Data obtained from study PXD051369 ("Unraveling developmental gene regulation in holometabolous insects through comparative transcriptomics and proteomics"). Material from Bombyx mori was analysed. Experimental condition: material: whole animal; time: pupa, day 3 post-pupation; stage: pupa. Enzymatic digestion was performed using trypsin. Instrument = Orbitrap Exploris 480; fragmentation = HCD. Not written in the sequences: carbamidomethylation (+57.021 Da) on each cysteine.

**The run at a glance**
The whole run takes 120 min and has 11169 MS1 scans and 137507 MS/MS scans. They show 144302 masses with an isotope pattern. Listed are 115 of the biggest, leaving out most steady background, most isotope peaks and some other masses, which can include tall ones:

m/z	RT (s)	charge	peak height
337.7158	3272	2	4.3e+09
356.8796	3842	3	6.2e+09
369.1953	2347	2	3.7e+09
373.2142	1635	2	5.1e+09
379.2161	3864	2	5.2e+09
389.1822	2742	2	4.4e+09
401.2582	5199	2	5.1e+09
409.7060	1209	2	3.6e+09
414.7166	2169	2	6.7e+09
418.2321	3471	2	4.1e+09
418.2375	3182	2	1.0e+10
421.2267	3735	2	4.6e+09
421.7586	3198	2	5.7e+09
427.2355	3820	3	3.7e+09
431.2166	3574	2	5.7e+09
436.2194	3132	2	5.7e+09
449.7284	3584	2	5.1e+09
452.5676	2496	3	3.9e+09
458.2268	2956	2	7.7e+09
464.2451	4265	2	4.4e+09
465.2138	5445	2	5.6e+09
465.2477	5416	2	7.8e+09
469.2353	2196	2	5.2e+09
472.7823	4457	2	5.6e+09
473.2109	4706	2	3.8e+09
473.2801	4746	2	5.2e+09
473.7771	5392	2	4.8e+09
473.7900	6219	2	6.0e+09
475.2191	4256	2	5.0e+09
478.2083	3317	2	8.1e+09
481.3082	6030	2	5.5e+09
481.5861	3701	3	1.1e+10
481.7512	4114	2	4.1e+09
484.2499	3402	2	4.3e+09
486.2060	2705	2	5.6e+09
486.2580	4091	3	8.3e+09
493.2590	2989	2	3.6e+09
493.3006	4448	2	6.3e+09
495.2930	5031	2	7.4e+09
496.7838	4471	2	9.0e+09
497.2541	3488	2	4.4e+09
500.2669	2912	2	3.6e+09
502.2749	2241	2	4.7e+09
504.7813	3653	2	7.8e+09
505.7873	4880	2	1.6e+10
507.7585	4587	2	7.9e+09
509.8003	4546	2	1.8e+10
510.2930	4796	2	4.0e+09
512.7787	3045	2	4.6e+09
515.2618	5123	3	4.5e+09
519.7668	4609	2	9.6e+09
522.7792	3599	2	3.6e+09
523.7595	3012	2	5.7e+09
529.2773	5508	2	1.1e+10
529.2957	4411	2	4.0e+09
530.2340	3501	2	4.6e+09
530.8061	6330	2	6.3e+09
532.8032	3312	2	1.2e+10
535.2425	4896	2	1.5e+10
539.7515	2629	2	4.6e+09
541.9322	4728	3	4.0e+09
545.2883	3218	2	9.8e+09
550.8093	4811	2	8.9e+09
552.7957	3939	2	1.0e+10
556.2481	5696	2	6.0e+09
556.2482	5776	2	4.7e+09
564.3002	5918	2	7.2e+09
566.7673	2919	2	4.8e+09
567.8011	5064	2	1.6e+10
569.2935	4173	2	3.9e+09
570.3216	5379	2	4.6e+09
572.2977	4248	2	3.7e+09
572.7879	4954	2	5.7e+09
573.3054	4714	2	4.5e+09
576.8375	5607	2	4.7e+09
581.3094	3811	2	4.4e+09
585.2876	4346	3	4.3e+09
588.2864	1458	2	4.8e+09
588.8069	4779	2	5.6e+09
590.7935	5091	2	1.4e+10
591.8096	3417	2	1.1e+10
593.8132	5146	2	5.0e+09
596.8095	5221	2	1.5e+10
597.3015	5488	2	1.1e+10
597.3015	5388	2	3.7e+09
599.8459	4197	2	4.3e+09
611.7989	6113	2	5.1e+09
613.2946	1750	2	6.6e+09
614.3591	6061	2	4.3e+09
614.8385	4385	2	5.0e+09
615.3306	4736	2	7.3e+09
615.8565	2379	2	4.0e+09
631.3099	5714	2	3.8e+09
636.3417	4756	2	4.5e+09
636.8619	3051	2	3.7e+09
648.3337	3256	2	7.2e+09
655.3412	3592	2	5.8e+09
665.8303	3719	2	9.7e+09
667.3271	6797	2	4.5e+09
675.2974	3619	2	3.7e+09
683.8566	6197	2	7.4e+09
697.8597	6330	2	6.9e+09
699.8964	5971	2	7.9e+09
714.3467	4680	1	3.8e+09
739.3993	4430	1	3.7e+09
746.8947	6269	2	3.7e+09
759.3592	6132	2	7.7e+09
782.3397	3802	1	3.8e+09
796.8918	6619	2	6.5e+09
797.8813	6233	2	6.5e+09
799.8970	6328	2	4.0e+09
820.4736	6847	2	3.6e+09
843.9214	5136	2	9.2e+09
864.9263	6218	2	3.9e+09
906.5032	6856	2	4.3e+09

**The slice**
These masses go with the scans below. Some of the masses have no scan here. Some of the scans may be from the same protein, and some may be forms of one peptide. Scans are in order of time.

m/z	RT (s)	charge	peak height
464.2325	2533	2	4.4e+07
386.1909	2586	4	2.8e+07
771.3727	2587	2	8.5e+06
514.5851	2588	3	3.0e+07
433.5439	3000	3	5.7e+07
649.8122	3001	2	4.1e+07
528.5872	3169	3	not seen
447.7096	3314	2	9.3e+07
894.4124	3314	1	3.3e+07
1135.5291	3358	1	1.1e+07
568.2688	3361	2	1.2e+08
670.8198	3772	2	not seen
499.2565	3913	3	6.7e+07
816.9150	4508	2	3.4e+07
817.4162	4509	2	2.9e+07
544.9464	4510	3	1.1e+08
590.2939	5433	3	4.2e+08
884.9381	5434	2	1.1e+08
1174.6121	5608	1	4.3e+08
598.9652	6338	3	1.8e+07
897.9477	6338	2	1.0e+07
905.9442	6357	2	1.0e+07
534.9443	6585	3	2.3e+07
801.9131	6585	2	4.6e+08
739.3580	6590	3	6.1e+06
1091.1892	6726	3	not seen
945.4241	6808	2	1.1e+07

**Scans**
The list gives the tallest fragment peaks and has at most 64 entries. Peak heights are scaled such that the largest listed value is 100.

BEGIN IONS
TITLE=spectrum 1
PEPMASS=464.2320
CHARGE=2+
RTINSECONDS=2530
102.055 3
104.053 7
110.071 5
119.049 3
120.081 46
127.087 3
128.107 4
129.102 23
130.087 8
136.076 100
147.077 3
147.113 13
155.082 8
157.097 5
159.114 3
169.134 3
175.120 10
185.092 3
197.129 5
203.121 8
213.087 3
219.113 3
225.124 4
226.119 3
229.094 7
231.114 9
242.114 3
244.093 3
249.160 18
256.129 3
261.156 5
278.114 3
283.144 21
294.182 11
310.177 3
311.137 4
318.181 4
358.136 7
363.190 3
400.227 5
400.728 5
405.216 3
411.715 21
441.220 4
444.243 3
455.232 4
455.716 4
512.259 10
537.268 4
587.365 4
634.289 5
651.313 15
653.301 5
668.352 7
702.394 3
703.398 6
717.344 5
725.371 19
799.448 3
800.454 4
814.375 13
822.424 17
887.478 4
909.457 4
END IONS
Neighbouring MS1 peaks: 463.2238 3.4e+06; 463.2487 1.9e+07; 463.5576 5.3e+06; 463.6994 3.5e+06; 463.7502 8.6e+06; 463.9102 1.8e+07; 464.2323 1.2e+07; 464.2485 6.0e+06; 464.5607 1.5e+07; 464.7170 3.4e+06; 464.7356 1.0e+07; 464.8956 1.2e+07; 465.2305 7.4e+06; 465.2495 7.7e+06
Assignment: LYNNEFK [99%]
From: Cytosolic beta-glucosidase (A0A8R2R4L7)
Labelled peaks: y1 147.113, y2 294.182, y4 537.268, y5 651.313, y6 814.375, b5 634.289, y1-H2O 129.102, y1-NH3 130.087, y3-H2O 405.216, a2 249.160, precursor-H2O++ 455.232, precursor-NH3++ 455.716, int(NN) 229.094, int(NE) 244.093, int(YN) 278.114, int(NNE) 358.136, Imm-E 102.055, Imm-F 120.081, Imm-Y 136.076
Probably mixed in: YFATSPGGVAHER (3+), giving y1 175.120, y3 441.220, y4 512.259, y6 668.352, y7 725.371, y8 822.424, y9 909.457

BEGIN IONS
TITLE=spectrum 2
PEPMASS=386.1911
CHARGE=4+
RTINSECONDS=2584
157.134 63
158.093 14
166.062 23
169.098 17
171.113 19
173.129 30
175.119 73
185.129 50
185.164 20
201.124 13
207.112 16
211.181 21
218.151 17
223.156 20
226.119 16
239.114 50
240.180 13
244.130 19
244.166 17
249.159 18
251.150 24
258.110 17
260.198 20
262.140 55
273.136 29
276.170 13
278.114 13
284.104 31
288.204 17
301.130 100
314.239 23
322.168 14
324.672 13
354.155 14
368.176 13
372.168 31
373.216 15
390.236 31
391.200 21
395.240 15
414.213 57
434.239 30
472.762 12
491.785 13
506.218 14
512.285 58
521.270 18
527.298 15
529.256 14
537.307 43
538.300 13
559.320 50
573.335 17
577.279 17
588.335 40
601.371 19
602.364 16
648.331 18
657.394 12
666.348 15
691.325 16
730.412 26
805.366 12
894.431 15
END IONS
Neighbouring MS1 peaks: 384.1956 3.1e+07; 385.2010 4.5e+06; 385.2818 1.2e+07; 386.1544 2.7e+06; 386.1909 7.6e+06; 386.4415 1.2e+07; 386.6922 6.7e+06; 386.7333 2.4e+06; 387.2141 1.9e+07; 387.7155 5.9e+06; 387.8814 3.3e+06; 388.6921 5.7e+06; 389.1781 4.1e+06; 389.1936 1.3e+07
Assignment: AYHLYNNEFKDK [99%]
From: Cytosolic beta-glucosidase (A0A8R2R4L7)
Labelled peaks: y2 262.140, y3 390.236, y4 537.307, y5 666.348, y7 894.431, y8++ 529.256, b3 372.168, y2-H2O 244.130, y5-H2O 648.331, y5-H2O++ 324.672, y9-NH3++ 577.279, b3-H2O 354.155, a2 207.112

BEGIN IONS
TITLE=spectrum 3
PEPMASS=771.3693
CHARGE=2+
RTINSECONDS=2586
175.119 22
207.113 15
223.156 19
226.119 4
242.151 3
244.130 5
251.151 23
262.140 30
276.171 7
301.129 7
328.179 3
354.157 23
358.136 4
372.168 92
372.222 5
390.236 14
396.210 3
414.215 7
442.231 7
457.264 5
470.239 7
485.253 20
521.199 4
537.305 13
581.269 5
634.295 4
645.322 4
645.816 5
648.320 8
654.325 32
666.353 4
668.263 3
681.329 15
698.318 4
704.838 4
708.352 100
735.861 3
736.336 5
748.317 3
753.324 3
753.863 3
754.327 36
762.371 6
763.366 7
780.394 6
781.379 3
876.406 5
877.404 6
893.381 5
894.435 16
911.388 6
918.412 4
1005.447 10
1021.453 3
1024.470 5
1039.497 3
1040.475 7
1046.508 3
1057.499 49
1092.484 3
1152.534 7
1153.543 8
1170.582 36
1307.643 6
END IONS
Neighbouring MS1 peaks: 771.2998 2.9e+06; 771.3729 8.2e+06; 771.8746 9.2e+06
The same neutral mass as scan 2, in a different charge state and at about the same time. Shared peaks include that scan's b3, y2, y3, y4, y5 and y7.
Assignment: AYHLYNNEFKDK [90%]
From: Cytosolic beta-glucosidase (A0A8R2R4L7)
Labelled peaks: y2 262.140, y3 390.236, y4 537.305, y5 666.353, y6 780.394, y7 894.435, y8 1057.499, y9 1170.582, y10 1307.643, y10++ 654.325, y11++ 735.861, b3 372.168, b4 485.253, b5 648.320, b7 876.406, b8 1005.447, b11++ 698.318, y2-H2O 244.130, y3-H2O 372.222, y6-NH3 763.366, y7-NH3 877.404, y8-H2O 1039.497, y8-NH3 1040.475, y10-H2O++ 645.322, y10-NH3++ 645.816, b3-H2O 354.157, a2 207.113, int(HL-CO) 223.156, int(HL) 251.151, int(FK) 276.171, int(YH) 301.129, int(NNE) 358.136, int(YHL) 414.215, int(YNNE) 521.199

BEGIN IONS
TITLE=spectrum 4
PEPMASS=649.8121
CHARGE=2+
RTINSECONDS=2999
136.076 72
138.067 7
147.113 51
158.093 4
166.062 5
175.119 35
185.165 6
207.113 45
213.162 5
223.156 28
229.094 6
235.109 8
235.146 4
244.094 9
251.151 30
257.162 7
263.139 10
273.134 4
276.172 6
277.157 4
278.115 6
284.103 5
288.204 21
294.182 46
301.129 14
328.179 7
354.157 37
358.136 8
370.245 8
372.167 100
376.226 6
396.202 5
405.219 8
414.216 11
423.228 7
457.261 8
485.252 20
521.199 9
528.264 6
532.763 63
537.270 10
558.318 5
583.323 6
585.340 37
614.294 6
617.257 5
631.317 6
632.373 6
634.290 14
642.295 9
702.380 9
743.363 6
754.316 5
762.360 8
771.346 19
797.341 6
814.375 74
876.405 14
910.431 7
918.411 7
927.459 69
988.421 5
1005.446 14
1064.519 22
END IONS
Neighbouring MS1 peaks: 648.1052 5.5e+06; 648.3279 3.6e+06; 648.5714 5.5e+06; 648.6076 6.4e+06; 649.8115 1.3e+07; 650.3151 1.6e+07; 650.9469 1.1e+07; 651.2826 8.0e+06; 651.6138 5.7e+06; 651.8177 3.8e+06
Compared with scan 3, the neutral mass is about 243.11 Da lighter. Recurring here: that scan's b3, b4, b7 and b8. Moved by the same mass: scan 3's y4 to 294.182 (y2 here), y5 to 423.228 (y3 here), y6 to 537.270 (y4 here), y8 to 814.375 (y6 here), y9 to 927.459 (y7 here).
Assignment: AYHLYNNEFK [99%]
From: Cytosolic beta-glucosidase (A0A8R2R4L7)
Labelled peaks: y1 147.113, y2 294.182, y3 423.228, y4 537.270, y6 814.375, y7 927.459, y8 1064.519, y8++ 532.763, y9++ 614.294, b2 235.109, b3 372.167, b4 485.252, b6 762.360, b7 876.405, b8 1005.446, y2-H2O 276.172, y2-NH3 277.157, y3-H2O 405.219, y5-NH3 634.290, y7-NH3 910.431, b3-H2O 354.157, b8-NH3 988.421, a2 207.113, a4 457.261, int(HL-CO) 223.156, int(NN) 229.094, int(NE) 244.094, int(HL) 251.151, int(YH-CO) 273.134, int(YN) 278.115, int(YH) 301.129, int(NNE) 358.136, int(YHL) 414.216, int(YNNE) 521.199, Imm-Y 136.076

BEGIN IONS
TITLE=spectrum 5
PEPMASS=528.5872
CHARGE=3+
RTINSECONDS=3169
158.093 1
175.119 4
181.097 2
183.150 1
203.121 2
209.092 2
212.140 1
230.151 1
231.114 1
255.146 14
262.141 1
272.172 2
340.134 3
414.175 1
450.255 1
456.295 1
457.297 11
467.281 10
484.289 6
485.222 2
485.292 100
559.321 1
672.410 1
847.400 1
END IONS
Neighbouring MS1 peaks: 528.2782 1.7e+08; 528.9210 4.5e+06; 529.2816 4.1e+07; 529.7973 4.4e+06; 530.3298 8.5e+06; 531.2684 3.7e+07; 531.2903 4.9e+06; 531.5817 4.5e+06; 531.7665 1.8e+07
Assignment: no peptide assigned

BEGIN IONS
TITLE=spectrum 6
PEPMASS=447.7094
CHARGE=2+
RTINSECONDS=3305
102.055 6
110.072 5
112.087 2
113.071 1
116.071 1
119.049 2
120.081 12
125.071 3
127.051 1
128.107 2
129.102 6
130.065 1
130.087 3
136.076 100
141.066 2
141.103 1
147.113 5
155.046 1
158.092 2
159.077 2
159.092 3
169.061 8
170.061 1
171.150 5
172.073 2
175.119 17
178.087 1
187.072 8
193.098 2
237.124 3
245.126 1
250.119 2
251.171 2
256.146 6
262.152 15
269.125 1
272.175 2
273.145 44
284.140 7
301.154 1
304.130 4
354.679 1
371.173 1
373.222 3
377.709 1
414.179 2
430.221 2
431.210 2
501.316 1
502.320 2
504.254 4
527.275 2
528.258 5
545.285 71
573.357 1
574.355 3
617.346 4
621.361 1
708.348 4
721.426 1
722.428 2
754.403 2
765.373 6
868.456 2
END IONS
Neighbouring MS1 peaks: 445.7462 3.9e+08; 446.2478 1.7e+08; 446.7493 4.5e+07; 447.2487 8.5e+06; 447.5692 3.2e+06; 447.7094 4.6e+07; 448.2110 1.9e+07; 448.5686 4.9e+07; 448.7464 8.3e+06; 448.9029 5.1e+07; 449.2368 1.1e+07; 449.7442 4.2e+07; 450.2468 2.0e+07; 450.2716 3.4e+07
Assignment: EGYPWSR [85%]
From: Cytosolic beta-glucosidase (A0A8R2R4L7)
Labelled peaks: y1 175.119, y2 262.152, y4 545.285, y4++ 273.145, y5 708.348, y5++ 354.679, y6 765.373, b2 187.072, y1-NH3 158.092, y2-NH3 245.126, y3-H2O 430.221, y3-NH3 431.210, y4-H2O 527.275, y4-NH3 528.258, b2-H2O 169.061, a1 102.055, a2 159.077, int(PW-CO) 256.146, int(PW) 284.140, int(PWS) 371.173, Imm-R-NH3 112.087, Imm-Y 136.076, Imm-W 159.092

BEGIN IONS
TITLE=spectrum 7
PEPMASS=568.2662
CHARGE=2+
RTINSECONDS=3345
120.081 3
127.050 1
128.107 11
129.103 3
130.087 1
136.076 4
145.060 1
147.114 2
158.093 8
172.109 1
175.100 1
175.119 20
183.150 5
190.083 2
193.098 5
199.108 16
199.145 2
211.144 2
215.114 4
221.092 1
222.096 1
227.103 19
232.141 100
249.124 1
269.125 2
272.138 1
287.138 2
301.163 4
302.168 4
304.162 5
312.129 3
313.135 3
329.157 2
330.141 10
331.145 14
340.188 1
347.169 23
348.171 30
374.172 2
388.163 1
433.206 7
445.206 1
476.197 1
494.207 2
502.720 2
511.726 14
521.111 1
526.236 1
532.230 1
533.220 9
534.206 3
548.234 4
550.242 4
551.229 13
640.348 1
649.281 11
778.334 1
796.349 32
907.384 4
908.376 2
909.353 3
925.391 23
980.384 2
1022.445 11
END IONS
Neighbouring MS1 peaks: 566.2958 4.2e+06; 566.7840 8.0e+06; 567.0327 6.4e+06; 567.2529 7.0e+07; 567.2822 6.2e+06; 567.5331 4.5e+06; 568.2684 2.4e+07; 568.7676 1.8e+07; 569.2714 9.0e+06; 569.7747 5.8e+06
Assignment: IPEFTDEER [99%]
From: Cytosolic beta-glucosidase (A0A8R2R4L7)
Labelled peaks: y1 175.119, y2 304.162, y3 433.206, y4 548.234, y5 649.281, y6 796.349, y7 925.391, y8 1022.445, y8++ 511.726, b2 211.144, b3 340.188, y1-NH3 158.093, y2-NH3 287.138, y6-H2O 778.334, y7-H2O 907.384, y8-H2O++ 502.720, a2 183.150, int(PEF) 374.172, Imm-F 120.081

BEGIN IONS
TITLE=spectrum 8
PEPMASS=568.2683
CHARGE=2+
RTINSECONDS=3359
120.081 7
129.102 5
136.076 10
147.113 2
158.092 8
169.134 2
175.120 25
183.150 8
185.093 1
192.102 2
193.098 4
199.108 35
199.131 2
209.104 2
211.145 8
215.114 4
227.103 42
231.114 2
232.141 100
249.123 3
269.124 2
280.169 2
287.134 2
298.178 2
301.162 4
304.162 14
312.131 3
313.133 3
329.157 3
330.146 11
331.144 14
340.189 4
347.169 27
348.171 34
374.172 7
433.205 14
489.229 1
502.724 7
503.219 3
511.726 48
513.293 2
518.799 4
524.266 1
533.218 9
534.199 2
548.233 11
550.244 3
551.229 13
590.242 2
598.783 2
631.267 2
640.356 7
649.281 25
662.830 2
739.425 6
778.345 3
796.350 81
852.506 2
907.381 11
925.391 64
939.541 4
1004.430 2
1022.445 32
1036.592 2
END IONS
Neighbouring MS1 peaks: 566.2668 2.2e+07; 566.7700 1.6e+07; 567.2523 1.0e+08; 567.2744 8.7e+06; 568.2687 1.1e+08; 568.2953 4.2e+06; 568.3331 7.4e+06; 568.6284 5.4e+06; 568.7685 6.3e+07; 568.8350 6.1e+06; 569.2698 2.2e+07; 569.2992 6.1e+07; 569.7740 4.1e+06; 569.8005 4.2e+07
The same precursor as scan 7 and at about the same time. The peaks in common include that scan's y2, y3, y4, y5, y6, y7, y8 and y8++.
Assignment: IPEFTDEER [99%]
From: Cytosolic beta-glucosidase (A0A8R2R4L7)
Labelled peaks: y1 175.120, y2 304.162, y3 433.205, y4 548.233, y5 649.281, y6 796.350, y7 925.391, y8 1022.445, y8++ 511.726, b2 211.145, b3 340.189, y1-NH3 158.092, y2-NH3 287.134, y5-H2O 631.267, y6-H2O 778.345, y7-H2O 907.381, y8-H2O 1004.430, y8-H2O++ 502.724, a2 183.150, int(PE-CO) 199.108, int(PE) 227.103, int(FT-H2O) 231.114, int(FT) 249.123, int(PEF) 374.172, Imm-F 120.081
Probably mixed in: VPSIVGAHLSR (2+), giving y6 640.356, y7 739.425, y8 852.506, y9 939.541, y10 1036.592

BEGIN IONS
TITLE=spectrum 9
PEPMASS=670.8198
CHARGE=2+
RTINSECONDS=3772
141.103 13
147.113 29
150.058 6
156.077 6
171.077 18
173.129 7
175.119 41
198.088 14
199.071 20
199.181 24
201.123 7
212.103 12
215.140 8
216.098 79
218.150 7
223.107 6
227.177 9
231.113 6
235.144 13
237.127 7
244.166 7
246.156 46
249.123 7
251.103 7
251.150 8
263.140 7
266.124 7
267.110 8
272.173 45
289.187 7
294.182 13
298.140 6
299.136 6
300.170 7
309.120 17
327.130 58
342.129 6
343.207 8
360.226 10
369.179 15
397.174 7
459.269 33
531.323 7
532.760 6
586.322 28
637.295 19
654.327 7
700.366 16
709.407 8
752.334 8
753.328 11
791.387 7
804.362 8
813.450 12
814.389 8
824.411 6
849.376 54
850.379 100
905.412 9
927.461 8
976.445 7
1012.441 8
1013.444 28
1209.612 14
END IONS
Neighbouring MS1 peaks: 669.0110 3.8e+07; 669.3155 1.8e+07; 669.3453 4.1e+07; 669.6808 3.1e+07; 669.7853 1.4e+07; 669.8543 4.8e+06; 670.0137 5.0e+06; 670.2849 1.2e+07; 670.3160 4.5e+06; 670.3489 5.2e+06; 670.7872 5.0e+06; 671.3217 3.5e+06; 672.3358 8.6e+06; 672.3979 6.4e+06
Assignment: (+42.01)-AYHLYNNEFK [30%]
From: Cytosolic beta-glucosidase (A0A8R2R4L7), if the peptide is right
Labelled peaks: y1 147.113, y2 294.182, y7 927.461, y8++ 532.760, b6 804.362, a2 249.123

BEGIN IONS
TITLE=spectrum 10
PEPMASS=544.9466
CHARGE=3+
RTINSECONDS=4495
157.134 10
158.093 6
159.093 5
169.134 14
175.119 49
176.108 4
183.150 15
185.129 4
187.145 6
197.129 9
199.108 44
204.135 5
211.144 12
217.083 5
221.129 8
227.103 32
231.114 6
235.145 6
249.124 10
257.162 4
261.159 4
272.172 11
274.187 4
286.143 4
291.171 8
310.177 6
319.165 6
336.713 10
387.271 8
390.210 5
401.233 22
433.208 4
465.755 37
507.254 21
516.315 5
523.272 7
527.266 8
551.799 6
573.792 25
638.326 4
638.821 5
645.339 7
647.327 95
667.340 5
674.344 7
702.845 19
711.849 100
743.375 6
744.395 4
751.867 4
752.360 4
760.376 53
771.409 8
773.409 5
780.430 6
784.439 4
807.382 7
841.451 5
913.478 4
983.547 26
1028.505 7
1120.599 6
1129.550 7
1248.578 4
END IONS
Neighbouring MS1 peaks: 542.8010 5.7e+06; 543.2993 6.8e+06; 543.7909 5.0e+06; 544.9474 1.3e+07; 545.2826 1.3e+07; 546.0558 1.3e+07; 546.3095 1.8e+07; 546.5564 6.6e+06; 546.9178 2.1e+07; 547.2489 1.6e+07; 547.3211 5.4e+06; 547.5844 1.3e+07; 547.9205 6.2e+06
Compared with scan 8, the neutral mass is about 497.30 Da heavier. The peaks in common include scan 8's b2 and y1. Shifted by that mass, divided by the ion's charge: scan 8's y8++ to 760.376 (y12++ here).
Assignment: IPEFTDEERELVR [99%]
From: Cytosolic beta-glucosidase (A0A8R2R4L7)
Labelled peaks: y1 175.119, y2 274.187, y3 387.271, y4 516.315, y5++ 336.713, y6++ 401.233, y7++ 465.755, y8++ 523.272, y9++ 573.792, y10++ 647.327, y11++ 711.849, y12++ 760.376, y12+++ 507.254, b2 211.144, y1-NH3 158.093, y2-NH3 257.162, y6-NH3 784.439, y7-NH3 913.478, y8-NH3 1028.505, y9-NH3 1129.550, y10-H2O++ 638.326, y11-H2O++ 702.845, y12-NH3++ 751.867, a2 183.150, int(PE-CO) 199.108, int(TD) 217.083, int(FT-CO) 221.129, int(PE) 227.103, int(FT-H2O) 231.114, int(FT) 249.124
Probably mixed in: KYVATLGVEVHPLVFHTNR (4+), giving y3 390.210, y6 773.409, y8 983.547, y9 1120.599

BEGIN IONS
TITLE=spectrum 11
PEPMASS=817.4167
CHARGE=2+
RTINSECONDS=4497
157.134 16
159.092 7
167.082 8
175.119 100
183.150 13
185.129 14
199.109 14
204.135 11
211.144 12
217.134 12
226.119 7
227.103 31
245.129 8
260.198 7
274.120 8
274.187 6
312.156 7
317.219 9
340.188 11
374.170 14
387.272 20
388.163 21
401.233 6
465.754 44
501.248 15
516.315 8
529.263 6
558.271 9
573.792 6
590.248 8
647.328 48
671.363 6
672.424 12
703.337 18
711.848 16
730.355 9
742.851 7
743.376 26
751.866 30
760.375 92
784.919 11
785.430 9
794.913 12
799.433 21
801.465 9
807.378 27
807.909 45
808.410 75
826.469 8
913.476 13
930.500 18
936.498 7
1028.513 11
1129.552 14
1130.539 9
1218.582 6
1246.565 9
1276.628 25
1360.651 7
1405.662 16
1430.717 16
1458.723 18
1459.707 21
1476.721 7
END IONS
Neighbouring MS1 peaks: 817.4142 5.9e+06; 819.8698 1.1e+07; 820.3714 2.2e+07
Assignment: IPEFTDEERELVR at M+1 [99%]
From: Cytosolic beta-glucosidase (A0A8R2R4L7)
Labelled peaks: y1 175.119, y2 274.187, y3 387.272, y4 516.315, y6 801.465, y6++ 401.233, y7 930.500, y7++ 465.754, y9++ 573.792, y10++ 647.328, y11++ 711.848, y12++ 760.375, b2 211.144, b3 340.188, b6 703.337, b10 1246.565, b12 1458.723, y7-NH3 913.476, y8-NH3 1028.513, y9-NH3 1129.552, y10-NH3 1276.628, y11-NH3 1405.662, y12-NH3++ 751.866, a2 183.150, a12 1430.717, precursor-H2O++ 807.909, precursor-NH3++ 808.410, int(PE-CO) 199.109, int(PE) 227.103, int(PEF) 374.170, int(PEFTD) 590.248

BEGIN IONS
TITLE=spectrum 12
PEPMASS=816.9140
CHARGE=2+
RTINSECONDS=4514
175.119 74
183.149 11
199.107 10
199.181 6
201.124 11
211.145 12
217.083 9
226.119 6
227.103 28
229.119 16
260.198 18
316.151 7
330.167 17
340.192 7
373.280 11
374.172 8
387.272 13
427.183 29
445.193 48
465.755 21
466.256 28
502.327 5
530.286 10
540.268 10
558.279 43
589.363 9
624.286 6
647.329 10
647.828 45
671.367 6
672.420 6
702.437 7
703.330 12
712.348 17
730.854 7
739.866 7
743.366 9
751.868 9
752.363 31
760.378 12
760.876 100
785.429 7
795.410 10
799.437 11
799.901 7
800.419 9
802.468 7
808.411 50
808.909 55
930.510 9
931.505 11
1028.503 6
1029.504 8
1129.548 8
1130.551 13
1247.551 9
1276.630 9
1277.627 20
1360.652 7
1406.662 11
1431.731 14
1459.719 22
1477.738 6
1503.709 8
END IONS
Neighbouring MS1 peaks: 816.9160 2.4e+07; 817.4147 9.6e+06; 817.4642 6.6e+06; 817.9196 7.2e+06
Same neutral mass as scan 10, at another charge and at about the same time. Recurring here: that scan's b2, y1, y3, y7++, y10++ and y12++.
Assignment: IPEFTDEERELVR [99%]
From: Cytosolic beta-glucosidase (A0A8R2R4L7)
Labelled peaks: y1 175.119, y3 387.272, y5 672.420, y7 930.510, y7++ 465.755, y10++ 647.329, y12++ 760.378, b2 211.145, b3 340.192, b6 703.330, y8-NH3 1028.503, y9-NH3 1129.548, y10-NH3 1276.630, y12-NH3++ 751.868, a2 183.149, precursor-NH3++ 808.411, int(PEF) 374.172, precursor-NH3++ M+1 808.909, y8-NH3 M+1 1029.504

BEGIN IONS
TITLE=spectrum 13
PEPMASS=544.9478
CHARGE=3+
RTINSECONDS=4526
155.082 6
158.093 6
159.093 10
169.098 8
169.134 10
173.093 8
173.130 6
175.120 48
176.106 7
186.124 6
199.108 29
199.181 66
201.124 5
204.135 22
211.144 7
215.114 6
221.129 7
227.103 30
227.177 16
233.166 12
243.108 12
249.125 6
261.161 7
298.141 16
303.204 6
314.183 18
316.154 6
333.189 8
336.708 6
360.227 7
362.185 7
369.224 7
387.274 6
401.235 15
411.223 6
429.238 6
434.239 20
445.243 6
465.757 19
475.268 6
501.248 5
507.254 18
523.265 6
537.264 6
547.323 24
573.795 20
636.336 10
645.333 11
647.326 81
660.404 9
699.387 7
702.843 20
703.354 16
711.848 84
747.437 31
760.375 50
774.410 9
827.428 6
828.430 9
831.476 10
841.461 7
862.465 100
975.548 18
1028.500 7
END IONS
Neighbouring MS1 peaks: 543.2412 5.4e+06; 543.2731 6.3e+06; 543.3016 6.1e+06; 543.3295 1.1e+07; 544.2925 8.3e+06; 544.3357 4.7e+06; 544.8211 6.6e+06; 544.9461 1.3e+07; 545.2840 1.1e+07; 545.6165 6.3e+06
The same precursor as scan 10. The peaks in common include that scan's y6++, y7++, y8++, y9++, y10++, y11++, y12++ and y12+++.
Assignment: IPEFTDEERELVR [99%]
From: Cytosolic beta-glucosidase (A0A8R2R4L7)
Labelled peaks: y1 175.120, y3 387.274, y5++ 336.708, y6++ 401.235, y7++ 465.757, y8++ 523.265, y9++ 573.795, y10++ 647.326, y11++ 711.848, y12++ 760.375, y12+++ 507.254, b2 211.144, y1-NH3 158.093, y8-NH3 1028.500, y11-H2O++ 702.843

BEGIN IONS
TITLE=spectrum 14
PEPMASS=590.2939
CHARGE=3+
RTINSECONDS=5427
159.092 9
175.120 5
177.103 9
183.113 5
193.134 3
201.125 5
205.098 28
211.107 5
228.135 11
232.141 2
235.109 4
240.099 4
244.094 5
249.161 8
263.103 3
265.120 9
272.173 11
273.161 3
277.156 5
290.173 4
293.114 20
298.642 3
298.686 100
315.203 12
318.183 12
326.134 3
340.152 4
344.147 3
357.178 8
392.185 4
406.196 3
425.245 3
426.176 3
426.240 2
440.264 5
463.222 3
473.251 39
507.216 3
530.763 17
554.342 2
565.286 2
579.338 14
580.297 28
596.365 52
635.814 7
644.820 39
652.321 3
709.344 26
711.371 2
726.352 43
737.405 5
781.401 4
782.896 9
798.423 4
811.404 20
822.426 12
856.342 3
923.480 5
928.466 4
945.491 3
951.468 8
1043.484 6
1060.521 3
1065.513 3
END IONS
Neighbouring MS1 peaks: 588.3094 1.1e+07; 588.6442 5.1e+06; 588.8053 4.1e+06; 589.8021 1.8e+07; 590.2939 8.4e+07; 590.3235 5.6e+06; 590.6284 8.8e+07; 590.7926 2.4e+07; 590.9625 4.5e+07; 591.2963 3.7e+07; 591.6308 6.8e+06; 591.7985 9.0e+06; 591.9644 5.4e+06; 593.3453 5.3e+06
Assignment: FGLYEVDFSDPARPR [99%]
From: Cytosolic beta-glucosidase (A0A8R2R4L7)
Labelled peaks: y1 175.120, y2 272.173, y5 596.365, y5++ 298.686, y7 798.423, y8 945.491, y8++ 473.251, y9 1060.521, y9++ 530.763, y10++ 580.297, y11++ 644.820, y12++ 726.352, y13++ 782.896, y14++ 811.404, b2 205.098, b3 318.183, y5-NH3 579.338, y5-NH3++ 290.173, y7-NH3 781.401, y8-NH3 928.466, y9-NH3 1043.484, y11-H2O++ 635.814, a2 177.103, int(FS) 235.109, int(LY-CO) 249.161, int(DF) 263.103, int(YE-CO) 265.120, int(LY) 277.156, int(YE) 293.114, int(EVD-H2O) 326.134, int(EVD) 344.147, int(YEV) 392.185, int(LYE) 406.196, int(GLYE) 463.222
Probably mixed in: LNEIGSWFGR (2+), giving b2 228.135, y2 232.141, b3 357.178, y4 565.286, y5 652.321, y6 709.344, y7 822.426, y8 951.468, y9 1065.513

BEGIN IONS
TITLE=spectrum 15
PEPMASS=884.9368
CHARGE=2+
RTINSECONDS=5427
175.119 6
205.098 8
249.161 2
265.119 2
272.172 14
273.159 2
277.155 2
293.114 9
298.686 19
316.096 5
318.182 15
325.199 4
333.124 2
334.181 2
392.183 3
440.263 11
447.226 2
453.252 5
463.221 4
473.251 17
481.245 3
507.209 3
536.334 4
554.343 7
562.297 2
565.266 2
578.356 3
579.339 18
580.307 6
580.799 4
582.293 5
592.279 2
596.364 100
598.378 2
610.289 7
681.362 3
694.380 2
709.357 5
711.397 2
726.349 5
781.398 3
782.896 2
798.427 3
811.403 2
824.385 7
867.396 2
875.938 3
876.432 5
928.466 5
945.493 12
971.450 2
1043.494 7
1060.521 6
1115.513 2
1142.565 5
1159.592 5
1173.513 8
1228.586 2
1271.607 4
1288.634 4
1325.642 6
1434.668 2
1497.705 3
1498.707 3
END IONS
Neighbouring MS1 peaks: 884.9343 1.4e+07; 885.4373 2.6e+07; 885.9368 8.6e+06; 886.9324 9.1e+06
Same neutral mass as scan 14, in a different charge state and at about the same time. Recurring here: scan 14's y5, y7, y8, y8++, y9, y12++, y13++ and y14++.
Assignment: FGLYEVDFSDPARPR [99%]
From: Cytosolic beta-glucosidase (A0A8R2R4L7)
Labelled peaks: y1 175.119, y2 272.172, y5 596.364, y6 711.397, y7 798.427, y8 945.493, y8++ 473.251, y9 1060.521, y10 1159.592, y11 1288.634, y12++ 726.349, y13++ 782.896, y14++ 811.403, b2 205.098, b3 318.182, b4 481.245, b5 610.289, b6 709.357, b7 824.385, b8 971.450, b10 1173.513, b13 1497.705, y5-NH3 579.339, y7-NH3 781.398, y8-NH3 928.466, y9-NH3 1043.494, y10-NH3 1142.565, y11-NH3 1271.607, y12-NH3 1434.668, b5-H2O 592.279, a4 453.252, a5 582.293, a6 681.362, precursor-H2O++ 875.938, precursor-NH3++ 876.432, int(LY-CO) 249.161, int(YE-CO) 265.119, int(LY) 277.155, int(YE) 293.114, int(PAR) 325.199, int(YEV) 392.183, int(GLYE) 463.221, int(YEVD) 507.209, b13 M+1 1498.707

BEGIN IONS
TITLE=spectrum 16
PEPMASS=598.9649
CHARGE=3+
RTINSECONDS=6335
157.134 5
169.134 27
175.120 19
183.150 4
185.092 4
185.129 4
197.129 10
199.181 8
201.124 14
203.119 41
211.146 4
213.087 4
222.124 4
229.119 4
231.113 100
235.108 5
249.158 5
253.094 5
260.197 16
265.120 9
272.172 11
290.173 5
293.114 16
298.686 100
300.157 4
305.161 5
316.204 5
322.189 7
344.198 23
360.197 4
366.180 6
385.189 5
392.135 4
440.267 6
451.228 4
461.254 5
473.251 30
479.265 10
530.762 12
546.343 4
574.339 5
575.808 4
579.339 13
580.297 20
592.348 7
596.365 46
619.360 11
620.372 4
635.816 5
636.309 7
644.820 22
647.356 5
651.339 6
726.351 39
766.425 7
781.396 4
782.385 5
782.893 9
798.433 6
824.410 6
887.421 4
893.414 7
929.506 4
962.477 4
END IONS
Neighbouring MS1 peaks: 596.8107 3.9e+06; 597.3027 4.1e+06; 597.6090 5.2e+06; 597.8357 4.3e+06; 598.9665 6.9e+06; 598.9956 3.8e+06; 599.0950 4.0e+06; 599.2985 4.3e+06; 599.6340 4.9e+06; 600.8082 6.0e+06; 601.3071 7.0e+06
Against scan 14, this peptide measures about 26.01 Da heavier. Shared peaks include that scan's y5, y5++, y8++, y9++, y10++, y11++, y12++ and y13++. Shifted by that mass: that scan's b2 to 231.113, b3 to 344.198.
Assignment: (+26.02)-FGLYEVDFSDPARPR [80%]
From: Cytosolic beta-glucosidase (A0A8R2R4L7), if the peptide is right
Labelled peaks: y1 175.120, y2 272.172, y5 596.365, y5++ 298.686, y8++ 473.251, y9++ 530.762, y10++ 580.297, y11++ 644.820, y12++ 726.351, y13++ 782.893, b2 231.113, b3 344.198, b5 636.309, y5-NH3 579.339, y5-NH3++ 290.173, y7-NH3 781.396, y11-H2O++ 635.816, a2 203.119, a3 316.204, int(DP-CO) 185.092, int(EV-CO) 201.124, int(DP) 213.087, int(EV) 229.119, int(FS) 235.108, int(YE-CO) 265.120, int(YE) 293.114

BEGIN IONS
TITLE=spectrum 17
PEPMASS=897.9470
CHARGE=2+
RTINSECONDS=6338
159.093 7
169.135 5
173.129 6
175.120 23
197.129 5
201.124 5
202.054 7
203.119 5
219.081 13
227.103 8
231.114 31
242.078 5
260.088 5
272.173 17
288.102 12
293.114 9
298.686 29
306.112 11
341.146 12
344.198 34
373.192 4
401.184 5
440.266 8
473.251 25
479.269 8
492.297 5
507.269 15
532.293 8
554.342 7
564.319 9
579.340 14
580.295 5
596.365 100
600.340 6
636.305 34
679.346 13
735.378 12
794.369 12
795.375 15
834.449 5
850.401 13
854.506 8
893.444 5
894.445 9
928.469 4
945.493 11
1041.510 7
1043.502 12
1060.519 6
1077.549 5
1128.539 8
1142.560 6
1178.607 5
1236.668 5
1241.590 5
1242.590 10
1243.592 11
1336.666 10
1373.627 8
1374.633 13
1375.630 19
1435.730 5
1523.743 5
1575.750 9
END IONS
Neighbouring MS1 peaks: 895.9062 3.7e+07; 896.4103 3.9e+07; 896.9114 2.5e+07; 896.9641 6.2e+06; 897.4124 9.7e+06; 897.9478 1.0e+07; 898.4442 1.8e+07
Relative to scan 14, this peptide measures about 26.02 Da heavier. The peaks in common include that scan's y1, y2, y5, y8, y8++, y9 and y10++. Moved by the same mass: scan 14's b2 to 231.114, b3 to 344.198.
Assignment: (+26.02)-FGLYEVDFSDPARPR [85%]
From: Cytosolic beta-glucosidase (A0A8R2R4L7)
Labelled peaks: y1 175.120, y2 272.173, y5 596.365, y8 945.493, y8++ 473.251, y9 1060.519, y10++ 580.295, b2 231.114, b3 344.198, b5 636.305, b6 735.378, b7 850.401, y5-NH3 579.340, y8-NH3 928.469, y9-NH3 1043.502, y10-NH3 1142.560, a2 203.119, int(YE) 293.114

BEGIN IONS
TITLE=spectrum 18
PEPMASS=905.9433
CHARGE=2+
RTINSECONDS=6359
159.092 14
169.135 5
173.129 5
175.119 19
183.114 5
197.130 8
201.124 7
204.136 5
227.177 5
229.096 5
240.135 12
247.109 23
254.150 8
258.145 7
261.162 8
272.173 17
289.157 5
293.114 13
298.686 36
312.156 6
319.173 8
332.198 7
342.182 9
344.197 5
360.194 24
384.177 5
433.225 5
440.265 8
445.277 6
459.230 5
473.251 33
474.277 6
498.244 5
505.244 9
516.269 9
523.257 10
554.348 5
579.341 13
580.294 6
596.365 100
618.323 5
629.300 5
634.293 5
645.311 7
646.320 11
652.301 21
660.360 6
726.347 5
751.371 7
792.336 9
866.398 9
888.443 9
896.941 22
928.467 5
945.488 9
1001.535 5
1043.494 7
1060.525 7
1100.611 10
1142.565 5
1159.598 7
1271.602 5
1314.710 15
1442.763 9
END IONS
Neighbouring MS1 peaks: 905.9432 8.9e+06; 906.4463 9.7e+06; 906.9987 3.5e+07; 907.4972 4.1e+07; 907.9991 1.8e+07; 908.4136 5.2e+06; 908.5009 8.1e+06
Relative to scan 14, the neutral mass is about 42.01 Da heavier. The peaks in common include scan 14's y1, y2, y5, y8, y8++, y9, y10++ and y12++. Shifted by that mass: scan 14's b2 to 247.109, b3 to 360.194.
Assignment: (+42.01)-FGLYEVDFSDPARPR [75%]
From: Cytosolic beta-glucosidase (A0A8R2R4L7), if the peptide is right
Labelled peaks: y1 175.119, y2 272.173, y5 596.365, y8 945.488, y8++ 473.251, y9 1060.525, y10 1159.598, y10++ 580.294, y12++ 726.347, b2 247.109, b3 360.194, b4 523.257, b5 652.301, b6 751.371, b7 866.398, y5-NH3 579.341, y8-NH3 928.467, y9-NH3 1043.494, y10-NH3 1142.565, y11-NH3 1271.602, b2-H2O 229.096, b3-H2O 342.182, b4-H2O 505.244, b5-H2O 634.293, a3 332.198, precursor-H2O++ 896.941, int(YE) 293.114

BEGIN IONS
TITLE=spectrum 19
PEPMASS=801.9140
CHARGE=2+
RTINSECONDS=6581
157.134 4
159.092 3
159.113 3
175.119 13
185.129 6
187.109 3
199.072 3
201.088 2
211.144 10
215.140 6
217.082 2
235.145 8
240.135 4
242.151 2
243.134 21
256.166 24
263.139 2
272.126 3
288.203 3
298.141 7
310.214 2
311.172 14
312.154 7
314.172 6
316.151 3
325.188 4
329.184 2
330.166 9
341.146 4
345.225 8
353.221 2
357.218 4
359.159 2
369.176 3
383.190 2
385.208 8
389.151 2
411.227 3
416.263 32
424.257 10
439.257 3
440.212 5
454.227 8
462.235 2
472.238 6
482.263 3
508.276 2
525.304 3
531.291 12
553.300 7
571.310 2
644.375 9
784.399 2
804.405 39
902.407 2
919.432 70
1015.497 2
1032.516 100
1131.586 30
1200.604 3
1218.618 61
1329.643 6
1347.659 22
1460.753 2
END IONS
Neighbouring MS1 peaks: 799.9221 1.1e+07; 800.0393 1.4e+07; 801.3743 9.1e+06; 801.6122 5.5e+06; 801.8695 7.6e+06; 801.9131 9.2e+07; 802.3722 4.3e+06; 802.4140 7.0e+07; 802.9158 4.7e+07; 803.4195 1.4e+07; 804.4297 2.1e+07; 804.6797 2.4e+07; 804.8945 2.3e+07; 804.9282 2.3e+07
Assignment: AALESVLDCLDAGIR [99%]
From: Cytosolic beta-glucosidase (A0A8R2R4L7)
Labelled peaks: y1 175.119, y2 288.203, y3 345.225, y4 416.263, y5 531.291, y6 644.375, y7 804.405, y8 919.432, y9 1032.516, y10 1131.586, y11 1218.618, y12 1347.659, y13 1460.753, b3 256.166, b4 385.208, b5 472.238, b6 571.310, y8-NH3 902.407, y9-NH3 1015.497, y11-H2O 1200.604, y12-H2O 1329.643, b5-H2O 454.227, b6-H2O 553.300, int(AL-CO) 157.134, int(SV-CO) 159.113, int(AL) 185.129, int(SV) 187.109, int(ES-H2O) 199.072, int(LE-CO) 215.140, int(ES) 217.082, int(AGI) 242.151, int(LE) 243.134, int(ESV-H2O) 298.141, int(LES-H2O) 312.154, int(ALE) 314.172, int(ESV) 316.151, int(LES) 330.166, int(LDC) 389.151

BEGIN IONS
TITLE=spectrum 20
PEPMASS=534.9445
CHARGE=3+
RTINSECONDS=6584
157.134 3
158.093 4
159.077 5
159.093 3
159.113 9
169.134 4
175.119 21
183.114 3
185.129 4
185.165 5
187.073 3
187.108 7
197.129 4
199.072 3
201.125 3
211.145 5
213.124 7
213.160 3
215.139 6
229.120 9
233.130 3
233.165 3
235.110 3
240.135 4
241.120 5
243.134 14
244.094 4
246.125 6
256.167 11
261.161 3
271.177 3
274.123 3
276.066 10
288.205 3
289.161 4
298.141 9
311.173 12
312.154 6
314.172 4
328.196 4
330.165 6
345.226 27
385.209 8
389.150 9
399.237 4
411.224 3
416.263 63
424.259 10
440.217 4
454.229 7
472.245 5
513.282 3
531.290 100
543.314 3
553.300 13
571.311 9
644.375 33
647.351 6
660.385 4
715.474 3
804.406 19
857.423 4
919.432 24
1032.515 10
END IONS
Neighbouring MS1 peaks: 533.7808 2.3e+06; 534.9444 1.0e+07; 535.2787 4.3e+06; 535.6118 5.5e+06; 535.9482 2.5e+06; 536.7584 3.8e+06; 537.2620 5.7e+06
Same neutral mass as scan 19, in a different charge state and at about the same time. The peaks in common include scan 19's y2, y3, y4, y5, y6, y7, y8 and y9.
Assignment: AALESVLDCLDAGIR [99%]
From: Cytosolic beta-glucosidase (A0A8R2R4L7)
Labelled peaks: y1 175.119, y2 288.205, y3 345.226, y4 416.263, y5 531.290, y6 644.375, y7 804.406, y8 919.432, y9 1032.515, b3 256.167, b4 385.209, b5 472.245, b6 571.311, y1-NH3 158.093, y2-NH3 271.177, y3-NH3 328.196, y4-NH3 399.237, y5-H2O 513.282, b5-H2O 454.229, b6-H2O 553.300, a6 543.314, int(AL-CO) 157.134, int(DA-CO) 159.077, int(SV-CO) 159.113, int(AL) 185.129, int(VL-CO) 185.165, int(DA) 187.073, int(SV) 187.108, int(LD-CO) 201.125, int(VL) 213.160, int(LE-CO) 215.139, int(LD) 229.120, int(LE) 243.134, int(DAG) 244.094, int(CL) 274.123, int(DC) 276.066, int(LES-H2O) 312.154, int(ALE) 314.172, int(LES) 330.165, int(LDC) 389.150

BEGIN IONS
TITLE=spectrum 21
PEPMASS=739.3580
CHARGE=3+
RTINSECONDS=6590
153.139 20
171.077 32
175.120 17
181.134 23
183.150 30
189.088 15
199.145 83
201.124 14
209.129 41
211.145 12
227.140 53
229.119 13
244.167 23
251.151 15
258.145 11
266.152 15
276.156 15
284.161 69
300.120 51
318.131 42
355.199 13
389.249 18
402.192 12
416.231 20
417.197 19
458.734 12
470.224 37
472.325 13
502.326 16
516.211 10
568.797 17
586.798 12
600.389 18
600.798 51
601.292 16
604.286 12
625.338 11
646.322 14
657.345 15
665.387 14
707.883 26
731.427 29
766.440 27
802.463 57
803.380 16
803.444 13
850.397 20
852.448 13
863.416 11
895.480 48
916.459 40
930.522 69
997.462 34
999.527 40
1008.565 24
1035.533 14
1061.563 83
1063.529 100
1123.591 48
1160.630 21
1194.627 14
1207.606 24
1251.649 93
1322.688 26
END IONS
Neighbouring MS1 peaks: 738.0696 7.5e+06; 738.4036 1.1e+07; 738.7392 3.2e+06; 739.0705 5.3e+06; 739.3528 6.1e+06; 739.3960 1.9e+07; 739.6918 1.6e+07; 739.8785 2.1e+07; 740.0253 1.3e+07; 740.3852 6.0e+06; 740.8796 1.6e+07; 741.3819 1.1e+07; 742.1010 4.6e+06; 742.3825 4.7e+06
Assignment: QAEFGLYAEPIFSEEGGFPK [85%]
From: Cytosolic beta-glucosidase (A0A8R2R4L7)
Labelled peaks: y2 244.167, y8 850.397, y9 997.462, y11 1207.606, b6 646.322, y2-NH3 227.140, b5-NH3 516.211

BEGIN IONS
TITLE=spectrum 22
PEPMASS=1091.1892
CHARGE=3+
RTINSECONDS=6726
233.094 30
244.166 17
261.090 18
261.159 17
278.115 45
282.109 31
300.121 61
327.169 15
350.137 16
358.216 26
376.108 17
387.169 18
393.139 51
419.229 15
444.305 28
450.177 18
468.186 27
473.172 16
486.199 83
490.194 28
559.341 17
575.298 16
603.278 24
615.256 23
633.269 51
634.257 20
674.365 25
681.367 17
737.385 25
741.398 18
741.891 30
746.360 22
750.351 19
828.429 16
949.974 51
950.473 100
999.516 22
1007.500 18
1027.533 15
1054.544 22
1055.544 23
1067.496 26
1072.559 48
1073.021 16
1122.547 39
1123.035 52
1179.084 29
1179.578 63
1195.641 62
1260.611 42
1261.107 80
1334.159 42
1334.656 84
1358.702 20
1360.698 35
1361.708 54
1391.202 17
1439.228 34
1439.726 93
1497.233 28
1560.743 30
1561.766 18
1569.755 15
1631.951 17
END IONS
Assignment: YNDPIFYITEN(+0.98)GWSSPPTNGLLDDDRIR at M+2 [85%]
From: Cytosolic beta-glucosidase (A0A8R2R4L7)
Labelled peaks: y3 444.305, y4 559.341, y5 674.365, y9 1072.559, y13++ 741.398, y15++ 828.429, y17++ 949.974, y18++ 1007.500, y20++ 1122.547, y21++ 1179.084, y22++ 1260.611, y23++ 1334.159, y25++ 1439.228, b2 278.115, b3 393.139, b4 490.194, b5 603.278, b6 750.351, y9-H2O 1054.544, y9-NH3 1055.544, b2-NH3 261.090, b3-NH3 376.108, b4-NH3 473.172, int(PIF) 358.216, int(DDR) 387.169, y17++ M+1 950.473, y21++ M+1 1179.578, y22++ M+1 1261.107, y23++ M+1 1334.656, y25++ M+1 1439.726

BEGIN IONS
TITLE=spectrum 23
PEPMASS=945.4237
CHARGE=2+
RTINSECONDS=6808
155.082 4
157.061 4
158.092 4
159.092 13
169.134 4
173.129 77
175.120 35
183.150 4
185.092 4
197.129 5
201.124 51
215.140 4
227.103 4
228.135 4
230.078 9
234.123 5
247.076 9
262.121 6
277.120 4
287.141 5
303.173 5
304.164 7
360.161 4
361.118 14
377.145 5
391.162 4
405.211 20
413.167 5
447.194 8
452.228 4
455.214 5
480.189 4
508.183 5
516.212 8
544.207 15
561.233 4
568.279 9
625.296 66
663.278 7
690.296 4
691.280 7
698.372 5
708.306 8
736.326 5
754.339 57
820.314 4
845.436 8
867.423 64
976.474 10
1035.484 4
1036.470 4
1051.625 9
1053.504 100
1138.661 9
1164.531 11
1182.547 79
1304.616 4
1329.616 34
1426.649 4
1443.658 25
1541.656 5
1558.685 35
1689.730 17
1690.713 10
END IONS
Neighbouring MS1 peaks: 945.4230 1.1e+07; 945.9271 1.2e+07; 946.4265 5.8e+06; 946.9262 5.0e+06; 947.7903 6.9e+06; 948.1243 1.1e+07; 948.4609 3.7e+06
Assignment: SLMDNFEWLEGYTER [99%]
From: Cytosolic beta-glucosidase (A0A8R2R4L7)
Labelled peaks: y1 175.120, y2 304.164, y3 405.211, y4 568.279, y5 625.296, y6 754.339, y7 867.423, y8 1053.504, y9 1182.547, y10 1329.616, y11 1443.658, y12 1558.685, y13 1689.730, b2 201.124, b4 447.194, b5 561.233, b6 708.306, y1-NH3 158.092, y6-H2O 736.326, y8-H2O 1035.484, y8-NH3 1036.470, y9-H2O 1164.531, y12-NH3 1541.656, b5-NH3 544.207, b6-H2O 690.296, b6-NH3 691.280, b7-NH3 820.314, a2 173.129, int(DN) 230.078, int(NF-CO) 234.123, int(MD) 247.076, int(NF) 262.121, int(FE) 277.120, int(LMD) 360.161, int(MDN) 361.118, int(DNF) 377.145, int(NFE) 391.162, Imm-W 159.092

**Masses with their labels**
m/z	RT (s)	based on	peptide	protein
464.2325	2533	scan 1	LYNNEFK	Cytosolic beta-glucosidase (A0A8R2R4L7)
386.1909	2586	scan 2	AYHLYNNEFKDK	Cytosolic beta-glucosidase (A0A8R2R4L7)
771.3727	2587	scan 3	AYHLYNNEFKDK	Cytosolic beta-glucosidase (A0A8R2R4L7)
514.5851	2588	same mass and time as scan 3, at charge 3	AYHLYNNEFKDK	Cytosolic beta-glucosidase (A0A8R2R4L7)
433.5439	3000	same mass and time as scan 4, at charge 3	AYHLYNNEFK	Cytosolic beta-glucosidase (A0A8R2R4L7)
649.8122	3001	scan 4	AYHLYNNEFK	Cytosolic beta-glucosidase (A0A8R2R4L7)
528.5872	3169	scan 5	unlabelled	-
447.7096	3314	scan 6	EGYPWSR	Cytosolic beta-glucosidase (A0A8R2R4L7)
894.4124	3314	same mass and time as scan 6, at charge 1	EGYPWSR	Cytosolic beta-glucosidase (A0A8R2R4L7)
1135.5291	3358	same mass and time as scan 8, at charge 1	IPEFTDEER	Cytosolic beta-glucosidase (A0A8R2R4L7)
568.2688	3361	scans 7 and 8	IPEFTDEER	Cytosolic beta-glucosidase (A0A8R2R4L7)
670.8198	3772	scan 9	(+42.01)-AYHLYNNEFK (only a guess)	Cytosolic beta-glucosidase (A0A8R2R4L7), if the peptide is right
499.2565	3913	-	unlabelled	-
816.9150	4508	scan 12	IPEFTDEERELVR	Cytosolic beta-glucosidase (A0A8R2R4L7)
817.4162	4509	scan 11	IPEFTDEERELVR at M+1	Cytosolic beta-glucosidase (A0A8R2R4L7)
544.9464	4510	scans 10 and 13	IPEFTDEERELVR	Cytosolic beta-glucosidase (A0A8R2R4L7)
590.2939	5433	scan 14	FGLYEVDFSDPARPR	Cytosolic beta-glucosidase (A0A8R2R4L7)
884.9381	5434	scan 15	FGLYEVDFSDPARPR	Cytosolic beta-glucosidase (A0A8R2R4L7)
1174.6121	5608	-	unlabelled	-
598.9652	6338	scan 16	(+26.02)-FGLYEVDFSDPARPR (uncertain)	Cytosolic beta-glucosidase (A0A8R2R4L7), if the peptide is right
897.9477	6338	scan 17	(+26.02)-FGLYEVDFSDPARPR	Cytosolic beta-glucosidase (A0A8R2R4L7)
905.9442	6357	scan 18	(+42.01)-FGLYEVDFSDPARPR (uncertain)	Cytosolic beta-glucosidase (A0A8R2R4L7), if the peptide is right
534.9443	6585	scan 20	AALESVLDCLDAGIR	Cytosolic beta-glucosidase (A0A8R2R4L7)
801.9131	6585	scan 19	AALESVLDCLDAGIR	Cytosolic beta-glucosidase (A0A8R2R4L7)
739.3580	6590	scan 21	QAEFGLYAEPIFSEEGGFPK	Cytosolic beta-glucosidase (A0A8R2R4L7)
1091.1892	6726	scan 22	YNDPIFYITEN(+0.98)GWSSPPTNGLLDDDRIR at M+2	Cytosolic beta-glucosidase (A0A8R2R4L7)
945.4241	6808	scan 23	SLMDNFEWLEGYTER	Cytosolic beta-glucosidase (A0A8R2R4L7)

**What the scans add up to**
- Scans 1, 2, 3, 4, 6, 7, 8, 10, 11, 12, 13, 14, 15, 17, 19, 20, 21, 22 and 23: 11 peptides of Cytosolic beta-glucosidase (A0A8R2R4L7). These scans cover residues 226-237, 269-288, 301-320, 390-417, 421-435 and 443-472 of its 507 residues. Scans 9, 16 and 18 may belong here too.